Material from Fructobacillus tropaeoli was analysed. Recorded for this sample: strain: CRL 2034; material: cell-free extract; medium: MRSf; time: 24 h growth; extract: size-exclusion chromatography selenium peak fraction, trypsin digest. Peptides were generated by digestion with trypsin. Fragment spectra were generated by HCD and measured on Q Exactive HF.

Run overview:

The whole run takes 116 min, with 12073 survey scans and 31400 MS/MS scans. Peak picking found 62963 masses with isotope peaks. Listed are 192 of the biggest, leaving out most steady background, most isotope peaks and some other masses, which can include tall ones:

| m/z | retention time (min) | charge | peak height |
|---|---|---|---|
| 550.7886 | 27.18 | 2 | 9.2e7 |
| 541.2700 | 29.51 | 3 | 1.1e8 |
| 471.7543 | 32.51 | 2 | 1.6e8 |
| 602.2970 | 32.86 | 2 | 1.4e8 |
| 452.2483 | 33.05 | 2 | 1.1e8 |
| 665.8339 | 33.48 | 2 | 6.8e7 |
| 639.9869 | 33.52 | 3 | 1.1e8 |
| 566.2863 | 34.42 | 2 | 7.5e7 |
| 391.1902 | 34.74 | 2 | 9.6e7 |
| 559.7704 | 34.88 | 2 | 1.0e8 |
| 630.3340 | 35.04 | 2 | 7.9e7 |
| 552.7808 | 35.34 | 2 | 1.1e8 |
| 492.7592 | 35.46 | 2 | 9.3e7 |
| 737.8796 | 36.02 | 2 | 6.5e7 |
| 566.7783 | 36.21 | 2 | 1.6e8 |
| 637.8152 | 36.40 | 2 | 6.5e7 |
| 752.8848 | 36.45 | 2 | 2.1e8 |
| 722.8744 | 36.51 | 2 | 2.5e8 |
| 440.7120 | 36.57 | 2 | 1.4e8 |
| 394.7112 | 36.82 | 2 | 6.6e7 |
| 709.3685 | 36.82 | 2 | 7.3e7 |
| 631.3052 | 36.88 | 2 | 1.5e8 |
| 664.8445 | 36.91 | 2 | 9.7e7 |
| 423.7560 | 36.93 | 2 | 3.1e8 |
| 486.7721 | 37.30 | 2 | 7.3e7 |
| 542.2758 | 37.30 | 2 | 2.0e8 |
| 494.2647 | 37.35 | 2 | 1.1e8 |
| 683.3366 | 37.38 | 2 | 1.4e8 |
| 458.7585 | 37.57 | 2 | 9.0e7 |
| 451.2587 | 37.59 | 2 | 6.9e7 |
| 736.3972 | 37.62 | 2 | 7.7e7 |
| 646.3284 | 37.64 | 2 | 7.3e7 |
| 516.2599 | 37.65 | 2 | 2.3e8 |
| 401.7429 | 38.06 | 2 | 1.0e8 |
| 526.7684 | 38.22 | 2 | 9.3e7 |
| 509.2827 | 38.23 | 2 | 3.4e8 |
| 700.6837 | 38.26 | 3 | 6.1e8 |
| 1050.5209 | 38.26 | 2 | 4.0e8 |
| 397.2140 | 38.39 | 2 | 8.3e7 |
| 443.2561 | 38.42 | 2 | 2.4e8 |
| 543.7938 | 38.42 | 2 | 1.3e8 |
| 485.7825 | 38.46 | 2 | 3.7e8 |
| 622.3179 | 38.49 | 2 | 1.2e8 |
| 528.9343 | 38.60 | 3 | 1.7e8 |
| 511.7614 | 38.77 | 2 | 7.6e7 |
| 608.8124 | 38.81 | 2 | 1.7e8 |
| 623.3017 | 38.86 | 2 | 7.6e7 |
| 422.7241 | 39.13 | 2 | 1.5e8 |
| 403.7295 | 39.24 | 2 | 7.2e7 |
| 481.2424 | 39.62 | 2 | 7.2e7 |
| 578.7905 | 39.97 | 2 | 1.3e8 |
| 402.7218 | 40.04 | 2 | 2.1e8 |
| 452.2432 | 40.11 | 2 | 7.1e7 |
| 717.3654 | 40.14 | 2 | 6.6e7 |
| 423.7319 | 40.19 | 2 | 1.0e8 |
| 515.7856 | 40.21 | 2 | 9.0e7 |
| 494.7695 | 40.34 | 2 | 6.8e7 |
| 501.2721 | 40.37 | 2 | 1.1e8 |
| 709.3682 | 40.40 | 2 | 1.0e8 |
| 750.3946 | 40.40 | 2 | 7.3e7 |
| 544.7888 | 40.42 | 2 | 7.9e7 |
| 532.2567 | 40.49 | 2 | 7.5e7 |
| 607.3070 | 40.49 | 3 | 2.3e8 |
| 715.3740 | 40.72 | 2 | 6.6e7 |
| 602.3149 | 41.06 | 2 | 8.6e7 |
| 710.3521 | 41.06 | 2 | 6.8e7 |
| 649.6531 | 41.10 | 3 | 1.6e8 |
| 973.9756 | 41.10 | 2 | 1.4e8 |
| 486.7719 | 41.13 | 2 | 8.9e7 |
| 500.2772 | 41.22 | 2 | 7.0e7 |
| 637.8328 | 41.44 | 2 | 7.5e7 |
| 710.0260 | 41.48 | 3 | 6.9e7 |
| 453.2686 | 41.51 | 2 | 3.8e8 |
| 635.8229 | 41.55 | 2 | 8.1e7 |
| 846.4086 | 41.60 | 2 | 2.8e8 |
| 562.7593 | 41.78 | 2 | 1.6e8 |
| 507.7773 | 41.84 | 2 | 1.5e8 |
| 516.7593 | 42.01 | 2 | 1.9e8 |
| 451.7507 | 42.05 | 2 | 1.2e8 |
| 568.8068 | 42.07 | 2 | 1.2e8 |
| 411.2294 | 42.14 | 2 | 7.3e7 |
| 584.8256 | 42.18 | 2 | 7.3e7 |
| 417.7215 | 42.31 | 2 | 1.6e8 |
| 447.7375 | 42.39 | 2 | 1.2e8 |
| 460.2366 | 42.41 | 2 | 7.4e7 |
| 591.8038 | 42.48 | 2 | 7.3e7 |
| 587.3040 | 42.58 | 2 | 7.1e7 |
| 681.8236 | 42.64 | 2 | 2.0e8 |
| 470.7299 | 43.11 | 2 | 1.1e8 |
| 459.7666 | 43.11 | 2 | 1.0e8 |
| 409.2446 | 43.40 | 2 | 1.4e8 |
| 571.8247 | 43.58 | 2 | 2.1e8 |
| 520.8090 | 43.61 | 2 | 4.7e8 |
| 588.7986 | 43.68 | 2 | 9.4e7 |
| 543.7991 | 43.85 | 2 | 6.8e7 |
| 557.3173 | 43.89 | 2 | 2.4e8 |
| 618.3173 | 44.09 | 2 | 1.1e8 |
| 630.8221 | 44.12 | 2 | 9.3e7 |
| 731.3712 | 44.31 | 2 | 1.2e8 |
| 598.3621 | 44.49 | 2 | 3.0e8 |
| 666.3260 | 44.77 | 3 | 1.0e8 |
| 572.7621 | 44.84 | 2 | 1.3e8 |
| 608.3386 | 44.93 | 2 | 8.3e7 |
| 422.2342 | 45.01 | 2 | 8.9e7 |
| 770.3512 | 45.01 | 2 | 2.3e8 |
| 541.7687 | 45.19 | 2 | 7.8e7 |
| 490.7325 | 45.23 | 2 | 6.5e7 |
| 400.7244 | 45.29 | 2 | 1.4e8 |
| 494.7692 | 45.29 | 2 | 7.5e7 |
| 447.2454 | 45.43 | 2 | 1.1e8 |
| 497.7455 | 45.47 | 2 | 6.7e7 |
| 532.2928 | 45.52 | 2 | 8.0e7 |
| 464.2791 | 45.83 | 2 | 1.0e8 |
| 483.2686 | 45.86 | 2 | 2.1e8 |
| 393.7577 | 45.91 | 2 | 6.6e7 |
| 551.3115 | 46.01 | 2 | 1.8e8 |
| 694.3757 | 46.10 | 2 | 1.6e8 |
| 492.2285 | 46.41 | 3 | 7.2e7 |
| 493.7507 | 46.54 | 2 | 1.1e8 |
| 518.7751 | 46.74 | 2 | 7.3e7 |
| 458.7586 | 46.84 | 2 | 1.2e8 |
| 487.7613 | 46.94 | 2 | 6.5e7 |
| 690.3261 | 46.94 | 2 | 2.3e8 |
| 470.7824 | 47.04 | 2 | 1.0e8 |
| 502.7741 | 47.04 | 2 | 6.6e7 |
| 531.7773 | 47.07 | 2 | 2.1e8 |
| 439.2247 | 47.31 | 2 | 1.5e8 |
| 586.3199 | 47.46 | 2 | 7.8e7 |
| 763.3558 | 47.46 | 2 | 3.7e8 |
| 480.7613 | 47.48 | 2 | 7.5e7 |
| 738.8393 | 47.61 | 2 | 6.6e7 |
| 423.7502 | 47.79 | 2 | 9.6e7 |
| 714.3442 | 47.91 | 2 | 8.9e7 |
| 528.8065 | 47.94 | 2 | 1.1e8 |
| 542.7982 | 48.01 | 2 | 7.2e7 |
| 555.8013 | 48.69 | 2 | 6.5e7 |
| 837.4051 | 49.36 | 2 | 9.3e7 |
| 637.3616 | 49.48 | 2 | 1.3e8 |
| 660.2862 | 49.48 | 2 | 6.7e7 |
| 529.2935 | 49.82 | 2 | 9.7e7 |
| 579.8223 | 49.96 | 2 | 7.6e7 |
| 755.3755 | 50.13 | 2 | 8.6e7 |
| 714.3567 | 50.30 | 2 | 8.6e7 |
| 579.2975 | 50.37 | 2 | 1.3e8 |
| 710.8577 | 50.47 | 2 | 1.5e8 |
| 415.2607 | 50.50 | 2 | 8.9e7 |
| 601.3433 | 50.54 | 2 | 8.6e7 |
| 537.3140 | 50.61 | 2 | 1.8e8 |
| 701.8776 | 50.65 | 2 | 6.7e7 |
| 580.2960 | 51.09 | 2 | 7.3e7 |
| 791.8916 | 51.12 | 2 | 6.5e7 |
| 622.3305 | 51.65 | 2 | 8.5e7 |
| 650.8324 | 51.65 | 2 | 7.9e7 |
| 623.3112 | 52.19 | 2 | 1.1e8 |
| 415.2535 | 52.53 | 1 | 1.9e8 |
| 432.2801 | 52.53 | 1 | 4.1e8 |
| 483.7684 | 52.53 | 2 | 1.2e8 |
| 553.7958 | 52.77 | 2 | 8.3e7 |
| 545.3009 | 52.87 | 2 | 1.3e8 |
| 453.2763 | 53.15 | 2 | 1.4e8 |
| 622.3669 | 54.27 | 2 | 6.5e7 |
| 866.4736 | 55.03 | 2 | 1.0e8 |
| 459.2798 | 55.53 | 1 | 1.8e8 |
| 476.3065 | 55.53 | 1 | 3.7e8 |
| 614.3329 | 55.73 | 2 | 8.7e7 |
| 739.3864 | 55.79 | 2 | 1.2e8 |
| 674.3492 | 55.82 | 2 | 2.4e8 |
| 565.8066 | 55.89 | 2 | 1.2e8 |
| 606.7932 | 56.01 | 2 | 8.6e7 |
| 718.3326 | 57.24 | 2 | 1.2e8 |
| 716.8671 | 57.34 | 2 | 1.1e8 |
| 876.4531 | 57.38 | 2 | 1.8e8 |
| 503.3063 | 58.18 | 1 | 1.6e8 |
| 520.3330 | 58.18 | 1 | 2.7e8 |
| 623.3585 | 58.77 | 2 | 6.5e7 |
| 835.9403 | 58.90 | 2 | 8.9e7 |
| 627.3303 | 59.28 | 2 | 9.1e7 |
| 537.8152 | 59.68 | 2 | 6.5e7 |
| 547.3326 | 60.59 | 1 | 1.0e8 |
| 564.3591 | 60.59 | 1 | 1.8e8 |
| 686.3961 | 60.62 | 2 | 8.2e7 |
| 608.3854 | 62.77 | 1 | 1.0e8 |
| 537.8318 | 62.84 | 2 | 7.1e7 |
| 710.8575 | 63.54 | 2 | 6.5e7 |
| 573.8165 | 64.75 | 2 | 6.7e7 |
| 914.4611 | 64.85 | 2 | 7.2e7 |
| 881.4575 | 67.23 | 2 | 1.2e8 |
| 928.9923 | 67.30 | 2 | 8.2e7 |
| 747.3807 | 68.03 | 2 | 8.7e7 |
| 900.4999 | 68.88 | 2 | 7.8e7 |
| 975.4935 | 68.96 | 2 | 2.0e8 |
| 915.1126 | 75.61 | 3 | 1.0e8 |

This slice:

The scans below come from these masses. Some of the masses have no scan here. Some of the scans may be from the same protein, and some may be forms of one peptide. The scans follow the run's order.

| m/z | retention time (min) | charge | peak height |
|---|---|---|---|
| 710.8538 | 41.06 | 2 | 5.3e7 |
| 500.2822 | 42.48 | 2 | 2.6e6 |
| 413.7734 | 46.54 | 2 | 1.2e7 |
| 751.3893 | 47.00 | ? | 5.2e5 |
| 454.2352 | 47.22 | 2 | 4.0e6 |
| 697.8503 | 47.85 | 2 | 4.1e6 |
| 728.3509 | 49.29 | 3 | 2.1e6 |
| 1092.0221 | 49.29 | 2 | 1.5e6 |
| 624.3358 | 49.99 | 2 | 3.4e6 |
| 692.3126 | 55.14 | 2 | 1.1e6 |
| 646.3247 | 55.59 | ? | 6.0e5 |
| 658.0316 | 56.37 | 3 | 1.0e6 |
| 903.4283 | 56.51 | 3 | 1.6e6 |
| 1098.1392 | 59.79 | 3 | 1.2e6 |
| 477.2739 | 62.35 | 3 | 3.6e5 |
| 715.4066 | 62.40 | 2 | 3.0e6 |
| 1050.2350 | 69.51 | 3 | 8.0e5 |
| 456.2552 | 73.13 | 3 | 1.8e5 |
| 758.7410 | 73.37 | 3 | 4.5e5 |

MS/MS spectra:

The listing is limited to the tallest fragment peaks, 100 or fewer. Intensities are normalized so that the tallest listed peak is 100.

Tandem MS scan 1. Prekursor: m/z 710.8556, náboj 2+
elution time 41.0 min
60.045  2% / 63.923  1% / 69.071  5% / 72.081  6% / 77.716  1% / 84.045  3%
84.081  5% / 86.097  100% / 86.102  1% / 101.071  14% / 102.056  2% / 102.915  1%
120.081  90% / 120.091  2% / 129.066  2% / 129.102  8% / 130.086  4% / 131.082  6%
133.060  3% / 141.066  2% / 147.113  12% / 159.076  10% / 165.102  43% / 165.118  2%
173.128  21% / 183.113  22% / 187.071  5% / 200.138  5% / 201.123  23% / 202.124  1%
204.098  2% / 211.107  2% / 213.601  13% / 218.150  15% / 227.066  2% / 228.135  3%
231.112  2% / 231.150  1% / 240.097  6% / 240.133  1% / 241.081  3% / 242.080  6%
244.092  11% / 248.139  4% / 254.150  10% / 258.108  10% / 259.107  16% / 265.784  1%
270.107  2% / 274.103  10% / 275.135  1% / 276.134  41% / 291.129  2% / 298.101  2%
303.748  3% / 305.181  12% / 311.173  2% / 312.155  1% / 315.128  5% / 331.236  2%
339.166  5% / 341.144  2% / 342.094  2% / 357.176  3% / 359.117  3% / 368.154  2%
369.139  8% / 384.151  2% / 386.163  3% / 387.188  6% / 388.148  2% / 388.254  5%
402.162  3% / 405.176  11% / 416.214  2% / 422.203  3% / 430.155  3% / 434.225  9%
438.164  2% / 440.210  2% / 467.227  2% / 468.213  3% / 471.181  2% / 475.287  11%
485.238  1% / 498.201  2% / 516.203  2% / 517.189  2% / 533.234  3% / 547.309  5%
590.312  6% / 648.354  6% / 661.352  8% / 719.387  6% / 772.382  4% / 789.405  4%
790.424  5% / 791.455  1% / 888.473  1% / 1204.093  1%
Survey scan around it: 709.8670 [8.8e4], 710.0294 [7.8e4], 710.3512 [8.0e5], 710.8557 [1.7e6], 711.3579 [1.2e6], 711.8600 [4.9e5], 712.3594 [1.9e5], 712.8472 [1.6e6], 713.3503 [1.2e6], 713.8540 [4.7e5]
Marked peaks:
- 86.097: L/I immonium
- 120.081: F immonium
- 276.134: b2
- 201.123: y2-NH3
- 259.107: b2-NH3
- 218.150: y2
- 101.071: Q immonium
- 147.113: y1
- 405.176: b3
- 475.287: y5
- 258.108: QE internal
- 274.103: ADS internal
- 159.076: AD-CO internal
- 661.352: y7
- 129.102: y1-H2O
- 72.081: V immonium
- 240.097: QE-H2O internal
- 590.312: y6
- 187.071: AD internal
- 84.081: K-NH3 immonium
- 339.166: EQV-H2O internal
- 388.254: y4
- 315.128: QAD internal
- 200.138: y2-H2O
- 130.086: y1-NH3
- 772.382: y8-NH3
- 789.405: y8
- 248.139: a2
- 84.045: E-H2O immonium
- 533.234: b4
- 228.135: QV internal
- 357.176: EQV internal
- 402.162: QADS internal
- 102.056: E immonium
- 516.203: b4-NH3
- 388.148: b3-NH3
- 331.236: y3
- 60.045: S immonium
- 888.473: y9
- 485.238: QEQV internal
Peptide candidates:
1. FQEQVQADSGLAK 99%

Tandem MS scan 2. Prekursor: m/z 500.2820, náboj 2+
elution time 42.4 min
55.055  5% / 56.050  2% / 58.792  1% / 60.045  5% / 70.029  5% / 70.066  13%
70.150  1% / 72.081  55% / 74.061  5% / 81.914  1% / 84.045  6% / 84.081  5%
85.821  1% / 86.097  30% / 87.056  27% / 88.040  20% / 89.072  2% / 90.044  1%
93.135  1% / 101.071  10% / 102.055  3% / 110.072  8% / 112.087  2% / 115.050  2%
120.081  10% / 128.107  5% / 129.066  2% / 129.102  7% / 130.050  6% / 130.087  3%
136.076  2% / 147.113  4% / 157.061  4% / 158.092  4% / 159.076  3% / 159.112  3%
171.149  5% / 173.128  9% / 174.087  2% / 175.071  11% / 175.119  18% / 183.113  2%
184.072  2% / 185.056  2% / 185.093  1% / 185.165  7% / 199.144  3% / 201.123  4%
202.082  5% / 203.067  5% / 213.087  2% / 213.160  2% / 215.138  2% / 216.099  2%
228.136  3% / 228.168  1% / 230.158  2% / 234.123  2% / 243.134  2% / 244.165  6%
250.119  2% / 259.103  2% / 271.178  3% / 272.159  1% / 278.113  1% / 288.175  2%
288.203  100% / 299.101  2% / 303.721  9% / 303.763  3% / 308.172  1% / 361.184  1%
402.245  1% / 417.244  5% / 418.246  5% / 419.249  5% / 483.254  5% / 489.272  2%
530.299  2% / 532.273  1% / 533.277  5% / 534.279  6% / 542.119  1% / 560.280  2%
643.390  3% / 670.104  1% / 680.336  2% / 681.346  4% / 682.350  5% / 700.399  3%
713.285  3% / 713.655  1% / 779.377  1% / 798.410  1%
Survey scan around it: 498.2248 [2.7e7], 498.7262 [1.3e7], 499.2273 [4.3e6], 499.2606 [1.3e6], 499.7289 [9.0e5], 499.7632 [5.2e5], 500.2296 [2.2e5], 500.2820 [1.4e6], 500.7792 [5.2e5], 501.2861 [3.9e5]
Marked peaks: -
Peptide candidates: no confident match

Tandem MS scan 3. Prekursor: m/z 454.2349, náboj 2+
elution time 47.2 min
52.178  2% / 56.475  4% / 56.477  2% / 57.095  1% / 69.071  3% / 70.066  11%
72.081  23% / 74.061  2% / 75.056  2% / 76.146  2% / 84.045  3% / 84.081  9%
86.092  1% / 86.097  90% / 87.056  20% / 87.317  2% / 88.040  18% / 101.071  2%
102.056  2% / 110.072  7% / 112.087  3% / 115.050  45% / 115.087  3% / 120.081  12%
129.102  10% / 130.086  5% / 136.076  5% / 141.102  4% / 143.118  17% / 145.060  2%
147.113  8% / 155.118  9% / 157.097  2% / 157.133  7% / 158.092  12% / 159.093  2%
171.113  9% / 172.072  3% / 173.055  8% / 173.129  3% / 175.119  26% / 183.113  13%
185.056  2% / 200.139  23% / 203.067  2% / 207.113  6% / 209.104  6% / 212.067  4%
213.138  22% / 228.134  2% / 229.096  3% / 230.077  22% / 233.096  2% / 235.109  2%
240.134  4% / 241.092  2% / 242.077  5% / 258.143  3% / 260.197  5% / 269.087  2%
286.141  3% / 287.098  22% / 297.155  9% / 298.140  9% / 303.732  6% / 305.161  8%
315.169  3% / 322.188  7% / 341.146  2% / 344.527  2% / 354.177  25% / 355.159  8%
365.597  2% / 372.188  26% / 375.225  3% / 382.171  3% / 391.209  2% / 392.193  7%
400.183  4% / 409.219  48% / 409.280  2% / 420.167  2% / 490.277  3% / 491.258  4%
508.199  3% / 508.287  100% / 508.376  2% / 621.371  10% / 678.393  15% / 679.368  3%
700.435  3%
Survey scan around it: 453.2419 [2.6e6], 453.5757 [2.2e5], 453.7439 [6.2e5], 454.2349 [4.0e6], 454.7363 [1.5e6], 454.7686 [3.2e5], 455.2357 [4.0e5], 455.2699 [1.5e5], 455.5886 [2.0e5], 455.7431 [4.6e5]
Marked peaks:
- 508.287: y4
- 86.097: L/I immonium
- 409.219: y3
- 115.050: b2
- 372.188: a5
- 175.119: y1
- 72.081: V immonium
- 287.098: b4
- 230.077: b3
- 87.056: a2
- 88.040: D immonium
- 143.118: GI-CO internal
- 678.393: y6
- 158.092: y1-NH3
- 120.081: F immonium
- 621.371: y5
- 171.113: GI internal
- 305.161: y2-NH3
- 173.055: GD internal
- 392.193: y3-NH3
- 322.188: y2
- 207.113: SF-CO internal
- 491.258: y4-NH3
- 212.067: b3-H2O
- 400.183: b5
- 286.141: DGI internal
- 112.087: R-NH3 immonium
- 490.277: y4-H2O
- 382.171: b5-H2O
- 235.109: SF internal
- 391.209: y3-H2O
- 269.087: b4-H2O
- 145.060: GD-CO internal
Peptide candidates:
1. GGDGIVSFR 99%

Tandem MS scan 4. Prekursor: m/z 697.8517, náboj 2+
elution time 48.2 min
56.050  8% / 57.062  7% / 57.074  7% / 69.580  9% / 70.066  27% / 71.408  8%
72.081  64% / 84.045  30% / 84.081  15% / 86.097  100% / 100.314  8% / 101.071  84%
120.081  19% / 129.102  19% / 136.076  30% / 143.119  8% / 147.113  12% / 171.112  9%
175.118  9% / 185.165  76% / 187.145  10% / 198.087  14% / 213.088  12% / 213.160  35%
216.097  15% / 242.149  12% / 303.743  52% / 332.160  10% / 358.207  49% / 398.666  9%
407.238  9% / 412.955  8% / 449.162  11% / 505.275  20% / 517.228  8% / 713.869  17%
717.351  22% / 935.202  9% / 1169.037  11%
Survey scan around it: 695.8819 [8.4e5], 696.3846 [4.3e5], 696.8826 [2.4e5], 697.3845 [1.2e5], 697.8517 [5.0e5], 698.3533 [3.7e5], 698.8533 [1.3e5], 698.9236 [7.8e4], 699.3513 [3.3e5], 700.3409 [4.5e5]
Marked peaks:
- 86.097: L/I immonium
- 101.071: Q immonium
- 185.165: a2
- 72.081: V immonium
- 358.207: y3
- 213.160: b2
- 84.045: Q-NH3 immonium
- 136.076: Y immonium
- 70.066: P immonium
- 717.351: y6
- 505.275: y4
- 129.102: y1-H2O
- 120.081: F immonium
- 84.081: K-NH3 immonium
- 216.097: QS internal
- 198.087: QS-H2O internal
- 213.088: PD internal
- 147.113: y1
- 242.149: LQ internal
Peptide candidates:
1. VLQSYSPDFPNK 90%

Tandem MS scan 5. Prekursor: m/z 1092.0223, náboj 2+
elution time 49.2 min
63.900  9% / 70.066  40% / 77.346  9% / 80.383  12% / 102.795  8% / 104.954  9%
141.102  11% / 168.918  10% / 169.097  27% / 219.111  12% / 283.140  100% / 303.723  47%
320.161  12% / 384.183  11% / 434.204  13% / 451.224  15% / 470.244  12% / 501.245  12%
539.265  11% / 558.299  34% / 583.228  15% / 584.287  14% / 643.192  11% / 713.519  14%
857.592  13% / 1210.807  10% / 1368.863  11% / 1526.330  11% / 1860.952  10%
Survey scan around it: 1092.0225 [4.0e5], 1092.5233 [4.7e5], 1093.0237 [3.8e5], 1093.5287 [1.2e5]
Marked peaks:
- 283.140: PAN internal
- 70.066: P immonium
- 558.299: y5
- 584.287: b6-H2O
- 219.111: b2
- 320.161: b3
- 470.244: b5-H2O
Peptide candidates:
1. FATPANPAPELSENGEPGQTR 60%
2. anything else 40%

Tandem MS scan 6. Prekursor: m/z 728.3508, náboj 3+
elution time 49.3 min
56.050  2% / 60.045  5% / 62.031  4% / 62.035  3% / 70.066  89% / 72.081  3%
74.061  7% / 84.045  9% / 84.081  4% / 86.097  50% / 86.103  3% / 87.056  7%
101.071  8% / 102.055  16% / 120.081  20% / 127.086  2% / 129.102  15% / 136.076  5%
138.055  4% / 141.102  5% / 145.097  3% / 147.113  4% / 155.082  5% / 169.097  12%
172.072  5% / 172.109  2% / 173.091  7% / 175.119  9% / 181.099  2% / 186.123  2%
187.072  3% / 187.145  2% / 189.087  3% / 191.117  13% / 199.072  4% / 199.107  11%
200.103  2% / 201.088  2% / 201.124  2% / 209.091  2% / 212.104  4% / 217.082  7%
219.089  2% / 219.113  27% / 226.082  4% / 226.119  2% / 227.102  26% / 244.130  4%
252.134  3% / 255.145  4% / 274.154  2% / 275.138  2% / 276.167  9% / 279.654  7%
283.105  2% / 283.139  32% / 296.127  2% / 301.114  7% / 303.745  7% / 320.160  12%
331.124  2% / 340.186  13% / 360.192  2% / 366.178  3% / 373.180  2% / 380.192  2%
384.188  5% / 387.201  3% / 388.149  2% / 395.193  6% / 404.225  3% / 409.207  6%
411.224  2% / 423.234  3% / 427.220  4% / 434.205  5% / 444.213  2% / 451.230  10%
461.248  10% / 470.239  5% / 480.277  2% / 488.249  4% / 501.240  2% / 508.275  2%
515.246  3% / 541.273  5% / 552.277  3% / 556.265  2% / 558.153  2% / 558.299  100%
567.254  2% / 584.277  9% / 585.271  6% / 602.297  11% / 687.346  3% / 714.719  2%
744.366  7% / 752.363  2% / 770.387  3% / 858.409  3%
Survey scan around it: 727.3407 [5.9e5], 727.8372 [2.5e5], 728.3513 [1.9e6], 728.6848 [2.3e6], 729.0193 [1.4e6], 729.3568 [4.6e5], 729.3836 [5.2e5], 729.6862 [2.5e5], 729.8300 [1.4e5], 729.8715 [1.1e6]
Marked peaks:
- 558.299: y5
- 70.066: P immonium
- 86.097: L/I immonium
- 283.139: PAN internal
- 219.113: b2
- 227.102: PE internal
- 120.081: F immonium
- 102.055: E immonium
- 191.117: a2
- 340.186: PEL internal
- 169.097: PA internal
- 320.160: b3
- 199.107: TP internal
- 602.297: b6
- 451.230: PANPA internal
- 461.248: y4
- 584.277: b6-H2O
- 84.045: E-H2O immonium
- 175.119: y1
- 276.167: y2
- 101.071: Q immonium
- 87.056: N immonium
- 279.654: y5++
- 301.114: ENG internal
- 173.091: AT internal
- 744.366: y7
- 217.082: SE internal
- 74.061: T immonium
- 585.271: b6-NH3
- 395.193: PAPE internal
- 141.102: PA-CO internal
- 155.082: PG internal
- 470.239: b5-H2O
- 541.273: y5-NH3
- 60.045: S immonium
- 384.188: TPAN internal
- 172.072: NG internal
- 488.249: b5
- 212.104: NP internal
- 199.072: SE-H2O internal
- 427.220: PELS internal
- 404.225: y3
- 687.346: y6
- 189.087: SE-CO internal
- 858.409: y8
- 187.072: GE internal
- 145.097: AT-CO internal
- 770.387: b8
- 387.201: y3-NH3
- 283.105: ENG-H2O internal
- 331.124: SEN internal
- 444.213: LSEN internal
- 556.265: PELSE internal
- 411.224: APEL internal
- 380.192: PANP internal
- 508.275: PAPEL internal
- 201.124: LS internal
- 388.149: SENG internal
- 209.091: PE-H2O internal
- 181.099: TP-H2O internal
- 127.086: PG-CO internal
Peptide candidates:
1. FATPANPAPELSENGEPGQTR 99%

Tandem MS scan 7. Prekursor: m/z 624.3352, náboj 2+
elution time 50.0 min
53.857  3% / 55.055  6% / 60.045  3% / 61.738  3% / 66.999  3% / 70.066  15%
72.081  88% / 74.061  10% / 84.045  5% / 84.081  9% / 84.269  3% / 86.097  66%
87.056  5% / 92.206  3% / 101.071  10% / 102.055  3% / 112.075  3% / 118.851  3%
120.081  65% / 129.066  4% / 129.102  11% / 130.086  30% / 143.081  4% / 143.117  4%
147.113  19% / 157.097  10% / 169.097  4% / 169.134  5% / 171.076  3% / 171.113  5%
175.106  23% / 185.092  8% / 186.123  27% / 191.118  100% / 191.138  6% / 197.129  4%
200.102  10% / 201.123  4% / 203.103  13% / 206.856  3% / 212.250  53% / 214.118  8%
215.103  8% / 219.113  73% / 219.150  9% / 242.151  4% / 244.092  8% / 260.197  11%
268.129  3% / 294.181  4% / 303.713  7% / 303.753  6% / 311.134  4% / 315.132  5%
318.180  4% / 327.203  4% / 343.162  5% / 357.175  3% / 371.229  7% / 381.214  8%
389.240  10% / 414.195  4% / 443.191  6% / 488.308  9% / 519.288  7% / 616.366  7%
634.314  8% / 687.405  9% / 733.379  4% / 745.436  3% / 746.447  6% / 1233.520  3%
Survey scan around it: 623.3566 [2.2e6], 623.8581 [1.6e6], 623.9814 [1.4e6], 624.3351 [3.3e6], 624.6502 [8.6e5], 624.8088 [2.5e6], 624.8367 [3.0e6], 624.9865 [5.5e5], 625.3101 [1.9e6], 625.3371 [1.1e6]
Marked peaks:
- 191.118: a2
- 72.081: V immonium
- 219.113: b2
- 86.097: L/I immonium
- 120.081: F immonium
- 130.086: y1-NH3
- 147.113: y1
- 129.102: y1-H2O
- 260.197: y2
- 101.071: Q immonium
- 389.240: y3
- 200.102: QA internal
- 687.405: y6
- 84.081: K-NH3 immonium
- 488.308: y4
- 244.092: DQ internal
- 215.103: VD internal
- 371.229: y3-H2O
- 616.366: y5
- 443.191: DQAQ internal
- 315.132: DQA internal
- 84.045: E-H2O immonium
- 343.162: VDQ internal
- 318.180: b3
- 414.195: VDQA internal
- 102.055: E immonium
- 357.175: QVE internal
Peptide candidates:
1. AFVDQAQVELK 99%

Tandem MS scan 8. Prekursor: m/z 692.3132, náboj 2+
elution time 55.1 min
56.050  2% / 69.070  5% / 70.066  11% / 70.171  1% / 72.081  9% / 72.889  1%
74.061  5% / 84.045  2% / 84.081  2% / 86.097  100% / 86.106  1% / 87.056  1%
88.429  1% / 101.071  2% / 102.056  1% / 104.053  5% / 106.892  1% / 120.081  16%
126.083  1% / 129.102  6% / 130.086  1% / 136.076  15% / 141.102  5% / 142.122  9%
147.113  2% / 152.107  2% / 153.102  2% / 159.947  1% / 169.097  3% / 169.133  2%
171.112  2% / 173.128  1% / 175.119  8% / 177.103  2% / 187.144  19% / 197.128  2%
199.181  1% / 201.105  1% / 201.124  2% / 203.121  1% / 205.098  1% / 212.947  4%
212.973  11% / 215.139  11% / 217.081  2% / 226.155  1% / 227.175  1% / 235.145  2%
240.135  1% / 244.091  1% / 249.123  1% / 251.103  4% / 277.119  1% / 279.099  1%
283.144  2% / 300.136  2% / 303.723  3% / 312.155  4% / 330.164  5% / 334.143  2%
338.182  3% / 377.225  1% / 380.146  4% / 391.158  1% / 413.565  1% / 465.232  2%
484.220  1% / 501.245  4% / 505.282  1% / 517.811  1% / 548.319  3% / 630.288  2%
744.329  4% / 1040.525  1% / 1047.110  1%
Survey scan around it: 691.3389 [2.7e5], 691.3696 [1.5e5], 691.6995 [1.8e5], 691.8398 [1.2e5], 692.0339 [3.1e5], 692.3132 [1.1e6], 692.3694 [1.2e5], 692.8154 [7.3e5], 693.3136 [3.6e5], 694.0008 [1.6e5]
Marked peaks:
- 86.097: L/I immonium
- 187.144: a2
- 120.081: F immonium
- 136.076: Y immonium
- 215.139: b2
- 175.119: y1
- 74.061: T immonium
- 330.164: b3
- 312.155: b3-H2O
- 380.146: TDY internal
- 251.103: DY-CO internal
- 501.245: y3
- 744.329: y5
- 338.182: y2
- 197.128: b2-H2O
- 217.081: TD internal
- 84.045: E-H2O immonium
- 630.288: y4
- 87.056: N immonium
- 244.091: NE internal
- 391.158: FNE internal
- 102.056: E immonium
- 484.220: y3-NH3
- 279.099: DY internal
Peptide candidates:
1. ITDYFNEYYR 99%

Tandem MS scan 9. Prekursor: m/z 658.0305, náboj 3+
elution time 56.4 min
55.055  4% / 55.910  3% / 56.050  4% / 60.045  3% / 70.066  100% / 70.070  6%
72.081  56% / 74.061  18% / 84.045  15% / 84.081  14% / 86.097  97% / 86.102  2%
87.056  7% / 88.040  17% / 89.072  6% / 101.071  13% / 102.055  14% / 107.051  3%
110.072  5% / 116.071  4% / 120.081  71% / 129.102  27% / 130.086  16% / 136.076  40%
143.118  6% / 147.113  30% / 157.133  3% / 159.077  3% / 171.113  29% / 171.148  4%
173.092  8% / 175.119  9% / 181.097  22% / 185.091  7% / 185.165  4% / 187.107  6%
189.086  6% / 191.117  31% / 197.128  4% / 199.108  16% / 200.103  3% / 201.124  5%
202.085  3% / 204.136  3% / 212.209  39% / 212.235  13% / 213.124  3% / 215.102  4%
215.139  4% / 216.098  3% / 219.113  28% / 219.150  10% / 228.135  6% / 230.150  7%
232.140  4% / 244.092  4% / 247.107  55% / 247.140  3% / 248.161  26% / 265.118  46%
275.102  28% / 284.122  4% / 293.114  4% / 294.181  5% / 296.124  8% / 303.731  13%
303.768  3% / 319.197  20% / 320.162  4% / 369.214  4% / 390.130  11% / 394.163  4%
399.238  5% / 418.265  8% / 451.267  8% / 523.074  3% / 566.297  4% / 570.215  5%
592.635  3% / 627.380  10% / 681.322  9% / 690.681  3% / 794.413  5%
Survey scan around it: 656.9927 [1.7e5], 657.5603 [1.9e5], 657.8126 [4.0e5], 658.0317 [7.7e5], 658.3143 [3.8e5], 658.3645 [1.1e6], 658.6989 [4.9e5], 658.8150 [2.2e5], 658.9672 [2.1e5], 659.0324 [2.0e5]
Marked peaks:
- 70.066: P immonium
- 86.097: L/I immonium
- 72.081: V immonium
- 265.118: a2
- 136.076: Y immonium
- 147.113: y1
- 171.113: VA internal
- 275.102: b2-H2O
- 129.102: y1-H2O
- 248.161: y2
- 181.097: PT-H2O internal
- 319.197: y3
- 74.061: y1++
- 88.040: D immonium
- 130.086: y1-NH3
- 199.108: PT internal
- 84.045: E-H2O immonium
- 84.081: K-NH3 immonium
- 102.055: a1
- 101.071: Q immonium
- 390.130: b3-H2O
- 627.380: y11++
- 418.265: y4
- 173.092: AT internal
- 230.150: y2-H2O
- 143.118: VA-CO internal
- 399.238: LER internal
- 201.124: y4-NH3++
- 197.128: TI-H2O internal
- 215.139: TI internal
- 116.071: y2-NH3++
- 293.114: b2
Peptide candidates:
1. EYDPTILERPQIVVATK 90%

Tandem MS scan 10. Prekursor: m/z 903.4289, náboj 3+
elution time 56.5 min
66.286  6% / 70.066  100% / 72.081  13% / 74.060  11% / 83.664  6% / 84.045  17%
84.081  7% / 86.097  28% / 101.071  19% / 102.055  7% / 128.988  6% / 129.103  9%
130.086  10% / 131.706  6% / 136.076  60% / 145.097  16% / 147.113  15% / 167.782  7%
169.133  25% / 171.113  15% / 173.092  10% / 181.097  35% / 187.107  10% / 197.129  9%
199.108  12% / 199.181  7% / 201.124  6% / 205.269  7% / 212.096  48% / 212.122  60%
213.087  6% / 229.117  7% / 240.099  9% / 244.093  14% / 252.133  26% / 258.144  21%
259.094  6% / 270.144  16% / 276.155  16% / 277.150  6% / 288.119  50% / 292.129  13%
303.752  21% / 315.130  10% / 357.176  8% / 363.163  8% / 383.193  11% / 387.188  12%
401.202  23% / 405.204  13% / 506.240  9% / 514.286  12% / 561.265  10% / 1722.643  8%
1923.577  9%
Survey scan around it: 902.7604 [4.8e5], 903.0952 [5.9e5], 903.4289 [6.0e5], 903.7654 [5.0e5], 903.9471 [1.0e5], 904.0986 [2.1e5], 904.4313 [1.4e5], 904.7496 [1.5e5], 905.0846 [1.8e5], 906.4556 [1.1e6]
Marked peaks:
- 70.066: P immonium
- 136.076: Y immonium
- 288.119: b3
- 181.097: PT-H2O internal
- 86.097: L/I immonium
- 252.133: PTA-H2O internal
- 169.133: PV-CO internal
- 401.202: b4
- 258.144: y2-H2O
- 101.071: Q immonium
- 84.045: E-H2O immonium
- 145.097: a2
- 276.155: y2
- 270.144: PTA internal
- 147.113: y1
- 171.113: PT-CO internal
- 244.093: DQ internal
- 292.129: YQ internal
- 72.081: V immonium
- 514.286: b5
- 387.188: y3-H2O
- 199.108: PT internal
- 74.060: y1++
- 383.193: b4-H2O
- 173.092: b2
- 130.086: y1-NH3
- 315.130: DQA internal
- 561.265: PTAYQ internal
- 197.129: PV internal
- 129.103: y1-H2O
- 506.240: y4
- 363.163: AYQ internal
- 357.176: LDQ internal
- 229.117: DL internal
- 102.055: E immonium
- 84.081: K-NH3 immonium
- 201.124: DL-CO internal
- 259.094: EE internal
Peptide candidates:
1. TADLLDQAPVPTAYQQEEETTEEK as its M+2 isotope 90%

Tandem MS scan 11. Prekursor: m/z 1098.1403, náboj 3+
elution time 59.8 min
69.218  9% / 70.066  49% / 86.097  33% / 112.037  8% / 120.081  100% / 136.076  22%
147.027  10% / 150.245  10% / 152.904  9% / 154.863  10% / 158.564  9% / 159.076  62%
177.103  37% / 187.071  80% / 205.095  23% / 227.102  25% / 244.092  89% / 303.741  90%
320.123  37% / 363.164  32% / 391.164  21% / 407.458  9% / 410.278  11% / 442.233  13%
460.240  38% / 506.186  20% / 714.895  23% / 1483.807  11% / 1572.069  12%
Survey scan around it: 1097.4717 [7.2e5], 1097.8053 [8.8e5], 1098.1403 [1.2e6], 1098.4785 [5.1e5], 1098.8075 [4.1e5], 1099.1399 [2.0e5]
Marked peaks:
- 120.081: F immonium
- 244.092: b3
- 187.071: b2
- 159.076: a2
- 70.066: P immonium
- 460.240: y4
- 320.123: GFD internal
- 177.103: GF-CO internal
- 86.097: L/I immonium
- 363.164: a4
- 227.102: PE internal
- 205.095: GF internal
- 136.076: Y immonium
- 391.164: b4
- 506.186: b5
- 442.233: y4-H2O
Peptide candidates:
1. DAGFDPEYYTAQNDAYDLPYDDYKPSEK as its M+2 isotope 60%
2. anything else 40%

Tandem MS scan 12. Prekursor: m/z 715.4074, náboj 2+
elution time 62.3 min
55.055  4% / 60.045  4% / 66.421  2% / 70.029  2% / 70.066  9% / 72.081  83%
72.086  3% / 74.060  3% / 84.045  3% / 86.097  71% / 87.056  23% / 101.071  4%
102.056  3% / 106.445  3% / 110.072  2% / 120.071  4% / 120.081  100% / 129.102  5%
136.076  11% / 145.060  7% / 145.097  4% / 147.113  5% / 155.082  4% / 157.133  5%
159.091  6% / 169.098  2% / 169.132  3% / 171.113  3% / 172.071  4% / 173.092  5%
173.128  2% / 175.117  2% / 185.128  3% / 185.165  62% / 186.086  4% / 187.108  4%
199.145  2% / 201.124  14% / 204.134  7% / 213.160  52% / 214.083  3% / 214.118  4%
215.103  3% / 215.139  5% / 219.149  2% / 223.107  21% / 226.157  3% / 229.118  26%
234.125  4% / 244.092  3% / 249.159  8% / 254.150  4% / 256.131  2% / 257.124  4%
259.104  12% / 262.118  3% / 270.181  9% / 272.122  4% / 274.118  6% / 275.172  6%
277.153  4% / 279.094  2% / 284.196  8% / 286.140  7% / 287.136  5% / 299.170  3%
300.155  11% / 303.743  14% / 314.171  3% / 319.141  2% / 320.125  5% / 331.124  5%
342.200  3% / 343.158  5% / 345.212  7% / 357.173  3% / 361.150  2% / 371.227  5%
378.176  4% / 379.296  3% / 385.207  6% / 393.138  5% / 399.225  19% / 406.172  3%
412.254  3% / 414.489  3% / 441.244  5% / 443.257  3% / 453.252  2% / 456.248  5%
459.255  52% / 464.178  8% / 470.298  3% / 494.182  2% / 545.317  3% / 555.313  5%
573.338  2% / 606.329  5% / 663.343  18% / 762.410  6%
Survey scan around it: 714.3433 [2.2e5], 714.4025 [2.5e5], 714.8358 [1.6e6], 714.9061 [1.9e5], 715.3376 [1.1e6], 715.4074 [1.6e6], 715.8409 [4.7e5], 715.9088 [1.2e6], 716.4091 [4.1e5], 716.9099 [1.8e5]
Marked peaks:
- 120.081: F immonium
- 72.081: V immonium
- 86.097: L/I immonium
- 185.165: a2
- 459.255: y5
- 213.160: b2
- 399.225: b4
- 663.343: y7
- 300.155: LAD internal
- 70.066: P immonium
- 270.181: VGL internal
- 284.196: b3
- 286.140: ADV internal
- 204.134: y2
- 762.410: y8
- 385.207: DVGL internal
- 275.172: y3
- 606.329: y6
- 157.133: LA-CO internal
- 555.313: b6
- 371.227: a4
- 343.158: ADVG internal
- 129.102: y1-H2O
- 441.244: y5-H2O
- 147.113: y1
- 272.122: DVG internal
- 187.108: y2-NH3
- 60.045: S immonium
- 185.128: LA internal
- 215.103: DV internal
- 171.113: GL internal
- 256.131: PSA internal
Peptide candidates:
1. VLADVGLVGFPSAGK 99%

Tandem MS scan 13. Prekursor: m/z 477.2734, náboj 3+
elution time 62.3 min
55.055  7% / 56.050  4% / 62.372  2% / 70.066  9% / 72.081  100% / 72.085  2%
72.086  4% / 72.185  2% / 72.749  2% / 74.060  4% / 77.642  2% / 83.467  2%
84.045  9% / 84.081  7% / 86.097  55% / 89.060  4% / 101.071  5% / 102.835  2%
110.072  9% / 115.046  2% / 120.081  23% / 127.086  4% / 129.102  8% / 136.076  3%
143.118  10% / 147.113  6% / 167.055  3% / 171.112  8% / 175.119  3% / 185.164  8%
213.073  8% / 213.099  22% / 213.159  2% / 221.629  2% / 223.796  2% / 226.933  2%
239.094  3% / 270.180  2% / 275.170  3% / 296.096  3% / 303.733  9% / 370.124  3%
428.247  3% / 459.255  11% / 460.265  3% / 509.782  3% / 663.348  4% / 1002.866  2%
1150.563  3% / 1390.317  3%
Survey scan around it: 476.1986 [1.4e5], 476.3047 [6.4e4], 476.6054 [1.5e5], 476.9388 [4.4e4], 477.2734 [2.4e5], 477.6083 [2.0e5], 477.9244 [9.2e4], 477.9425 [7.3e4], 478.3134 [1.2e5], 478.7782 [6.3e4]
Same neutral mass as scan 12, in a different charge state and at about the same time. Recurring here: that scan's b2, y1, y3, y5 and y7.
Marked peaks:
- 72.081: V immonium
- 86.097: L/I immonium
- 120.081: F immonium
- 459.255: y5
- 143.118: GL-CO internal
- 70.066: P immonium
- 129.102: y1-H2O
- 171.112: GL internal
- 185.164: a2
- 84.081: K-NH3 immonium
- 147.113: y1
- 74.060: y1++
- 663.348: y7
- 275.170: y3
- 213.159: b2
- 270.180: VGL internal
Peptide candidates:
1. VLADVGLVGFPSAGK 90%

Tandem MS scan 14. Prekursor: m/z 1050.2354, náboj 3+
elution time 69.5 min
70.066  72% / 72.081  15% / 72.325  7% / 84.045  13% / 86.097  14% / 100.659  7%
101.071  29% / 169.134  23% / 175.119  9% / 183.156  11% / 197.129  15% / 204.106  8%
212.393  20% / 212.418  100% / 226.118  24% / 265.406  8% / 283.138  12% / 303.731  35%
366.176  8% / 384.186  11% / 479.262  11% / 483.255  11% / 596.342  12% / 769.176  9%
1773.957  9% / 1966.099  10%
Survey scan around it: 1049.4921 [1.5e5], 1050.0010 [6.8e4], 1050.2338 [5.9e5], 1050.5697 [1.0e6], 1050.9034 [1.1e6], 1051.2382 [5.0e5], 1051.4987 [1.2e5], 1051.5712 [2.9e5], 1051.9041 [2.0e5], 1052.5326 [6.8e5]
Marked peaks:
- 70.066: P immonium
- 101.071: Q immonium
- 169.134: a2
- 197.129: b2
- 72.081: V immonium
- 86.097: L/I immonium
- 84.045: E-H2O immonium
- 596.342: b6
- 283.138: PQG internal
- 483.255: b5
- 384.186: PQGT internal
- 175.119: y1
Peptide candidates:
1. VPQGTIVTDADTGEVLGDLVRPDQTLLVAR 60%
2. anything else 40%

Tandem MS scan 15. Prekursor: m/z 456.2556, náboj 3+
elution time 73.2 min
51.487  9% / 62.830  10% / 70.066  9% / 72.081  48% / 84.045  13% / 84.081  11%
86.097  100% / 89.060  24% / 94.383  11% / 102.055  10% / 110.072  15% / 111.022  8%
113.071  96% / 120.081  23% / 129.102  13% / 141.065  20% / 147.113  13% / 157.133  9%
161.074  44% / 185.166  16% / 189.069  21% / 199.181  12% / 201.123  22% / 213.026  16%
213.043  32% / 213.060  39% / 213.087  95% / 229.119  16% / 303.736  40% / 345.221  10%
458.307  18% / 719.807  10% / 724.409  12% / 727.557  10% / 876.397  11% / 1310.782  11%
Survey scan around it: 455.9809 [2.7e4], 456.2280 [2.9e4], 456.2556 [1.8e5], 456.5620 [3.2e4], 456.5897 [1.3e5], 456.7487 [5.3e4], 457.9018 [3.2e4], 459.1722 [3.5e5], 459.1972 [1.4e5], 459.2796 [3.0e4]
Marked peaks:
- 86.097: L/I immonium
- 72.081: V immonium
- 161.074: a2
- 189.069: b2
- 458.307: y4
- 110.072: H immonium
- 84.045: E-H2O immonium
- 724.409: y6
- 102.055: E immonium
- 345.221: y3
Peptide candidates:
1. GMEVILEHLLGR 90%

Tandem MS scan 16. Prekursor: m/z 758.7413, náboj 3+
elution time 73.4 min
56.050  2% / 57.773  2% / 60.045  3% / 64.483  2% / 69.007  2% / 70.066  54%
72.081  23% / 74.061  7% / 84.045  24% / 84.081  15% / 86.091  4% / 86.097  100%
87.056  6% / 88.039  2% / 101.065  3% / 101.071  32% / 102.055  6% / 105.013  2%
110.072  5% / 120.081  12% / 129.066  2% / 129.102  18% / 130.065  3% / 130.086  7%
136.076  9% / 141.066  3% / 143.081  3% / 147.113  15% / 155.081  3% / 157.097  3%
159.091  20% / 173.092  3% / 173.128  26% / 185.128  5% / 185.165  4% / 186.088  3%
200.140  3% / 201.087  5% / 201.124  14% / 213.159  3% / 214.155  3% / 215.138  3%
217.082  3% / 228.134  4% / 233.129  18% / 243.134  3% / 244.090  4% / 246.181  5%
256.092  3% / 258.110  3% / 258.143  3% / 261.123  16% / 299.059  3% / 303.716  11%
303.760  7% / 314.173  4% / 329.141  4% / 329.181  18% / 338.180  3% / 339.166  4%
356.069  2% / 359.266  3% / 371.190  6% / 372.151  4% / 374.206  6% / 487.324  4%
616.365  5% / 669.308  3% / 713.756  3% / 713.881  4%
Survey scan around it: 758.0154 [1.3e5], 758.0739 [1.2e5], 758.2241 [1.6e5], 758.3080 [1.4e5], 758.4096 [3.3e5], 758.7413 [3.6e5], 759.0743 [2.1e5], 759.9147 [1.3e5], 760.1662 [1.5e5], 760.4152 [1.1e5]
Marked peaks:
- 86.097: L/I immonium
- 70.066: P immonium
- 101.071: Q immonium
- 173.128: a2
- 84.045: E-H2O immonium
- 72.081: V immonium
- 329.181: b3
- 233.129: PY-CO internal
- 129.102: y1-H2O
- 261.123: PY internal
- 84.081: K-NH3 immonium
- 147.113: y1
- 201.124: b2
- 136.076: Y immonium
- 130.086: y1-NH3
- 74.061: y1++
- 102.055: E immonium
- 371.190: LEQ internal
- 374.206: PYL internal
- 87.056: N immonium
- 616.365: y5
- 246.181: y2
- 201.087: AE internal
- 185.128: LA internal
- 185.165: IV-CO internal
- 487.324: y4
- 244.090: NE internal
- 314.173: LAE internal
- 372.151: NEQ internal
- 228.134: IN internal
- 173.092: AE-CO internal
- 60.045: a1
- 243.134: EL internal
- 200.140: IN-CO internal
- 215.138: EL-CO internal
- 359.266: y3
- 258.110: EQ internal
- 213.159: IV internal
Peptide candidates:
1. SIQINEQSAPYLAELEQIVK as its M+1 isotope 65%
2. anything else 35%

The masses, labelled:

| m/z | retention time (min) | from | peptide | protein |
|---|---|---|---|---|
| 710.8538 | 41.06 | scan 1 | FQEQVQADSGLAK | obgE |
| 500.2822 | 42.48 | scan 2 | unknown | - |
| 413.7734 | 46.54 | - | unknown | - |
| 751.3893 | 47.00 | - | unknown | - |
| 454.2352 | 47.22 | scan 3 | GGDGIVSFR | obgE |
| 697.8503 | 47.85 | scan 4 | VLQSYSPDFPNK | HD superfamily phosphohydrolase (YdhJ) (A0ABM9MZJ2) |
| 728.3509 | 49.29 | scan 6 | FATPANPAPELSENGEPGQTR | obgE |
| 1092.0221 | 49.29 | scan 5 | FATPANPAPELSENGEPGQTR (uncertain) | obgE, if the peptide is right |
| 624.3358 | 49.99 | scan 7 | AFVDQAQVELK | obgE |
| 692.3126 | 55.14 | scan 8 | ITDYFNEYYR | HD superfamily phosphohydrolase (YdhJ) (A0ABM9MZJ2) |
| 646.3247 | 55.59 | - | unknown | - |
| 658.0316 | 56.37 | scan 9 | EYDPTILERPQIVVATK | obgE |
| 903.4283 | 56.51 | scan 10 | TADLLDQAPVPTAYQQEEETTEEK as its M+2 isotope | obgE |
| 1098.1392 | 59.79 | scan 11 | DAGFDPEYYTAQNDAYDLPYDDYKPSEK as its M+2 isotope (uncertain) | HD superfamily phosphohydrolase (YdhJ) (A0ABM9MZJ2), if the peptide is right |
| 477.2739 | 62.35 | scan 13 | VLADVGLVGFPSAGK | obgE |
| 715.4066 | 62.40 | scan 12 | VLADVGLVGFPSAGK | obgE |
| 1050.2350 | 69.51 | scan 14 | VPQGTIVTDADTGEVLGDLVRPDQTLLVAR (uncertain) | obgE, if the peptide is right |
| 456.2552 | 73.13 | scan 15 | GMEVILEHLLGR | HD superfamily phosphohydrolase (YdhJ) (A0ABM9MZJ2) |
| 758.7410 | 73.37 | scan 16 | SIQINEQSAPYLAELEQIVK as its M+1 isotope (uncertain) | HD superfamily phosphohydrolase (YdhJ) (A0ABM9MZJ2), if the peptide is right |

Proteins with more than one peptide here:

- Scans 1, 3, 6, 7, 9, 10, 12 and 13: 7 peptides of GTPase Obg (obgE, A0A3F3H0I9). These scans cover residues 2-12, 16-24, 130-150, 158-172, 268-284, 297-309 and 331-354 of its 438 residues. Scans 5 and 14 may belong here too.
- Scans 4, 8 and 15: 3 peptides of HD superfamily phosphohydrolase (YdhJ) (R53137_KAKDMLNK_01321, A0ABM9MZJ2). These scans cover residues 72-81, 141-152 and 244-255 of its 448 residues. Scans 11 and 16 may belong here too.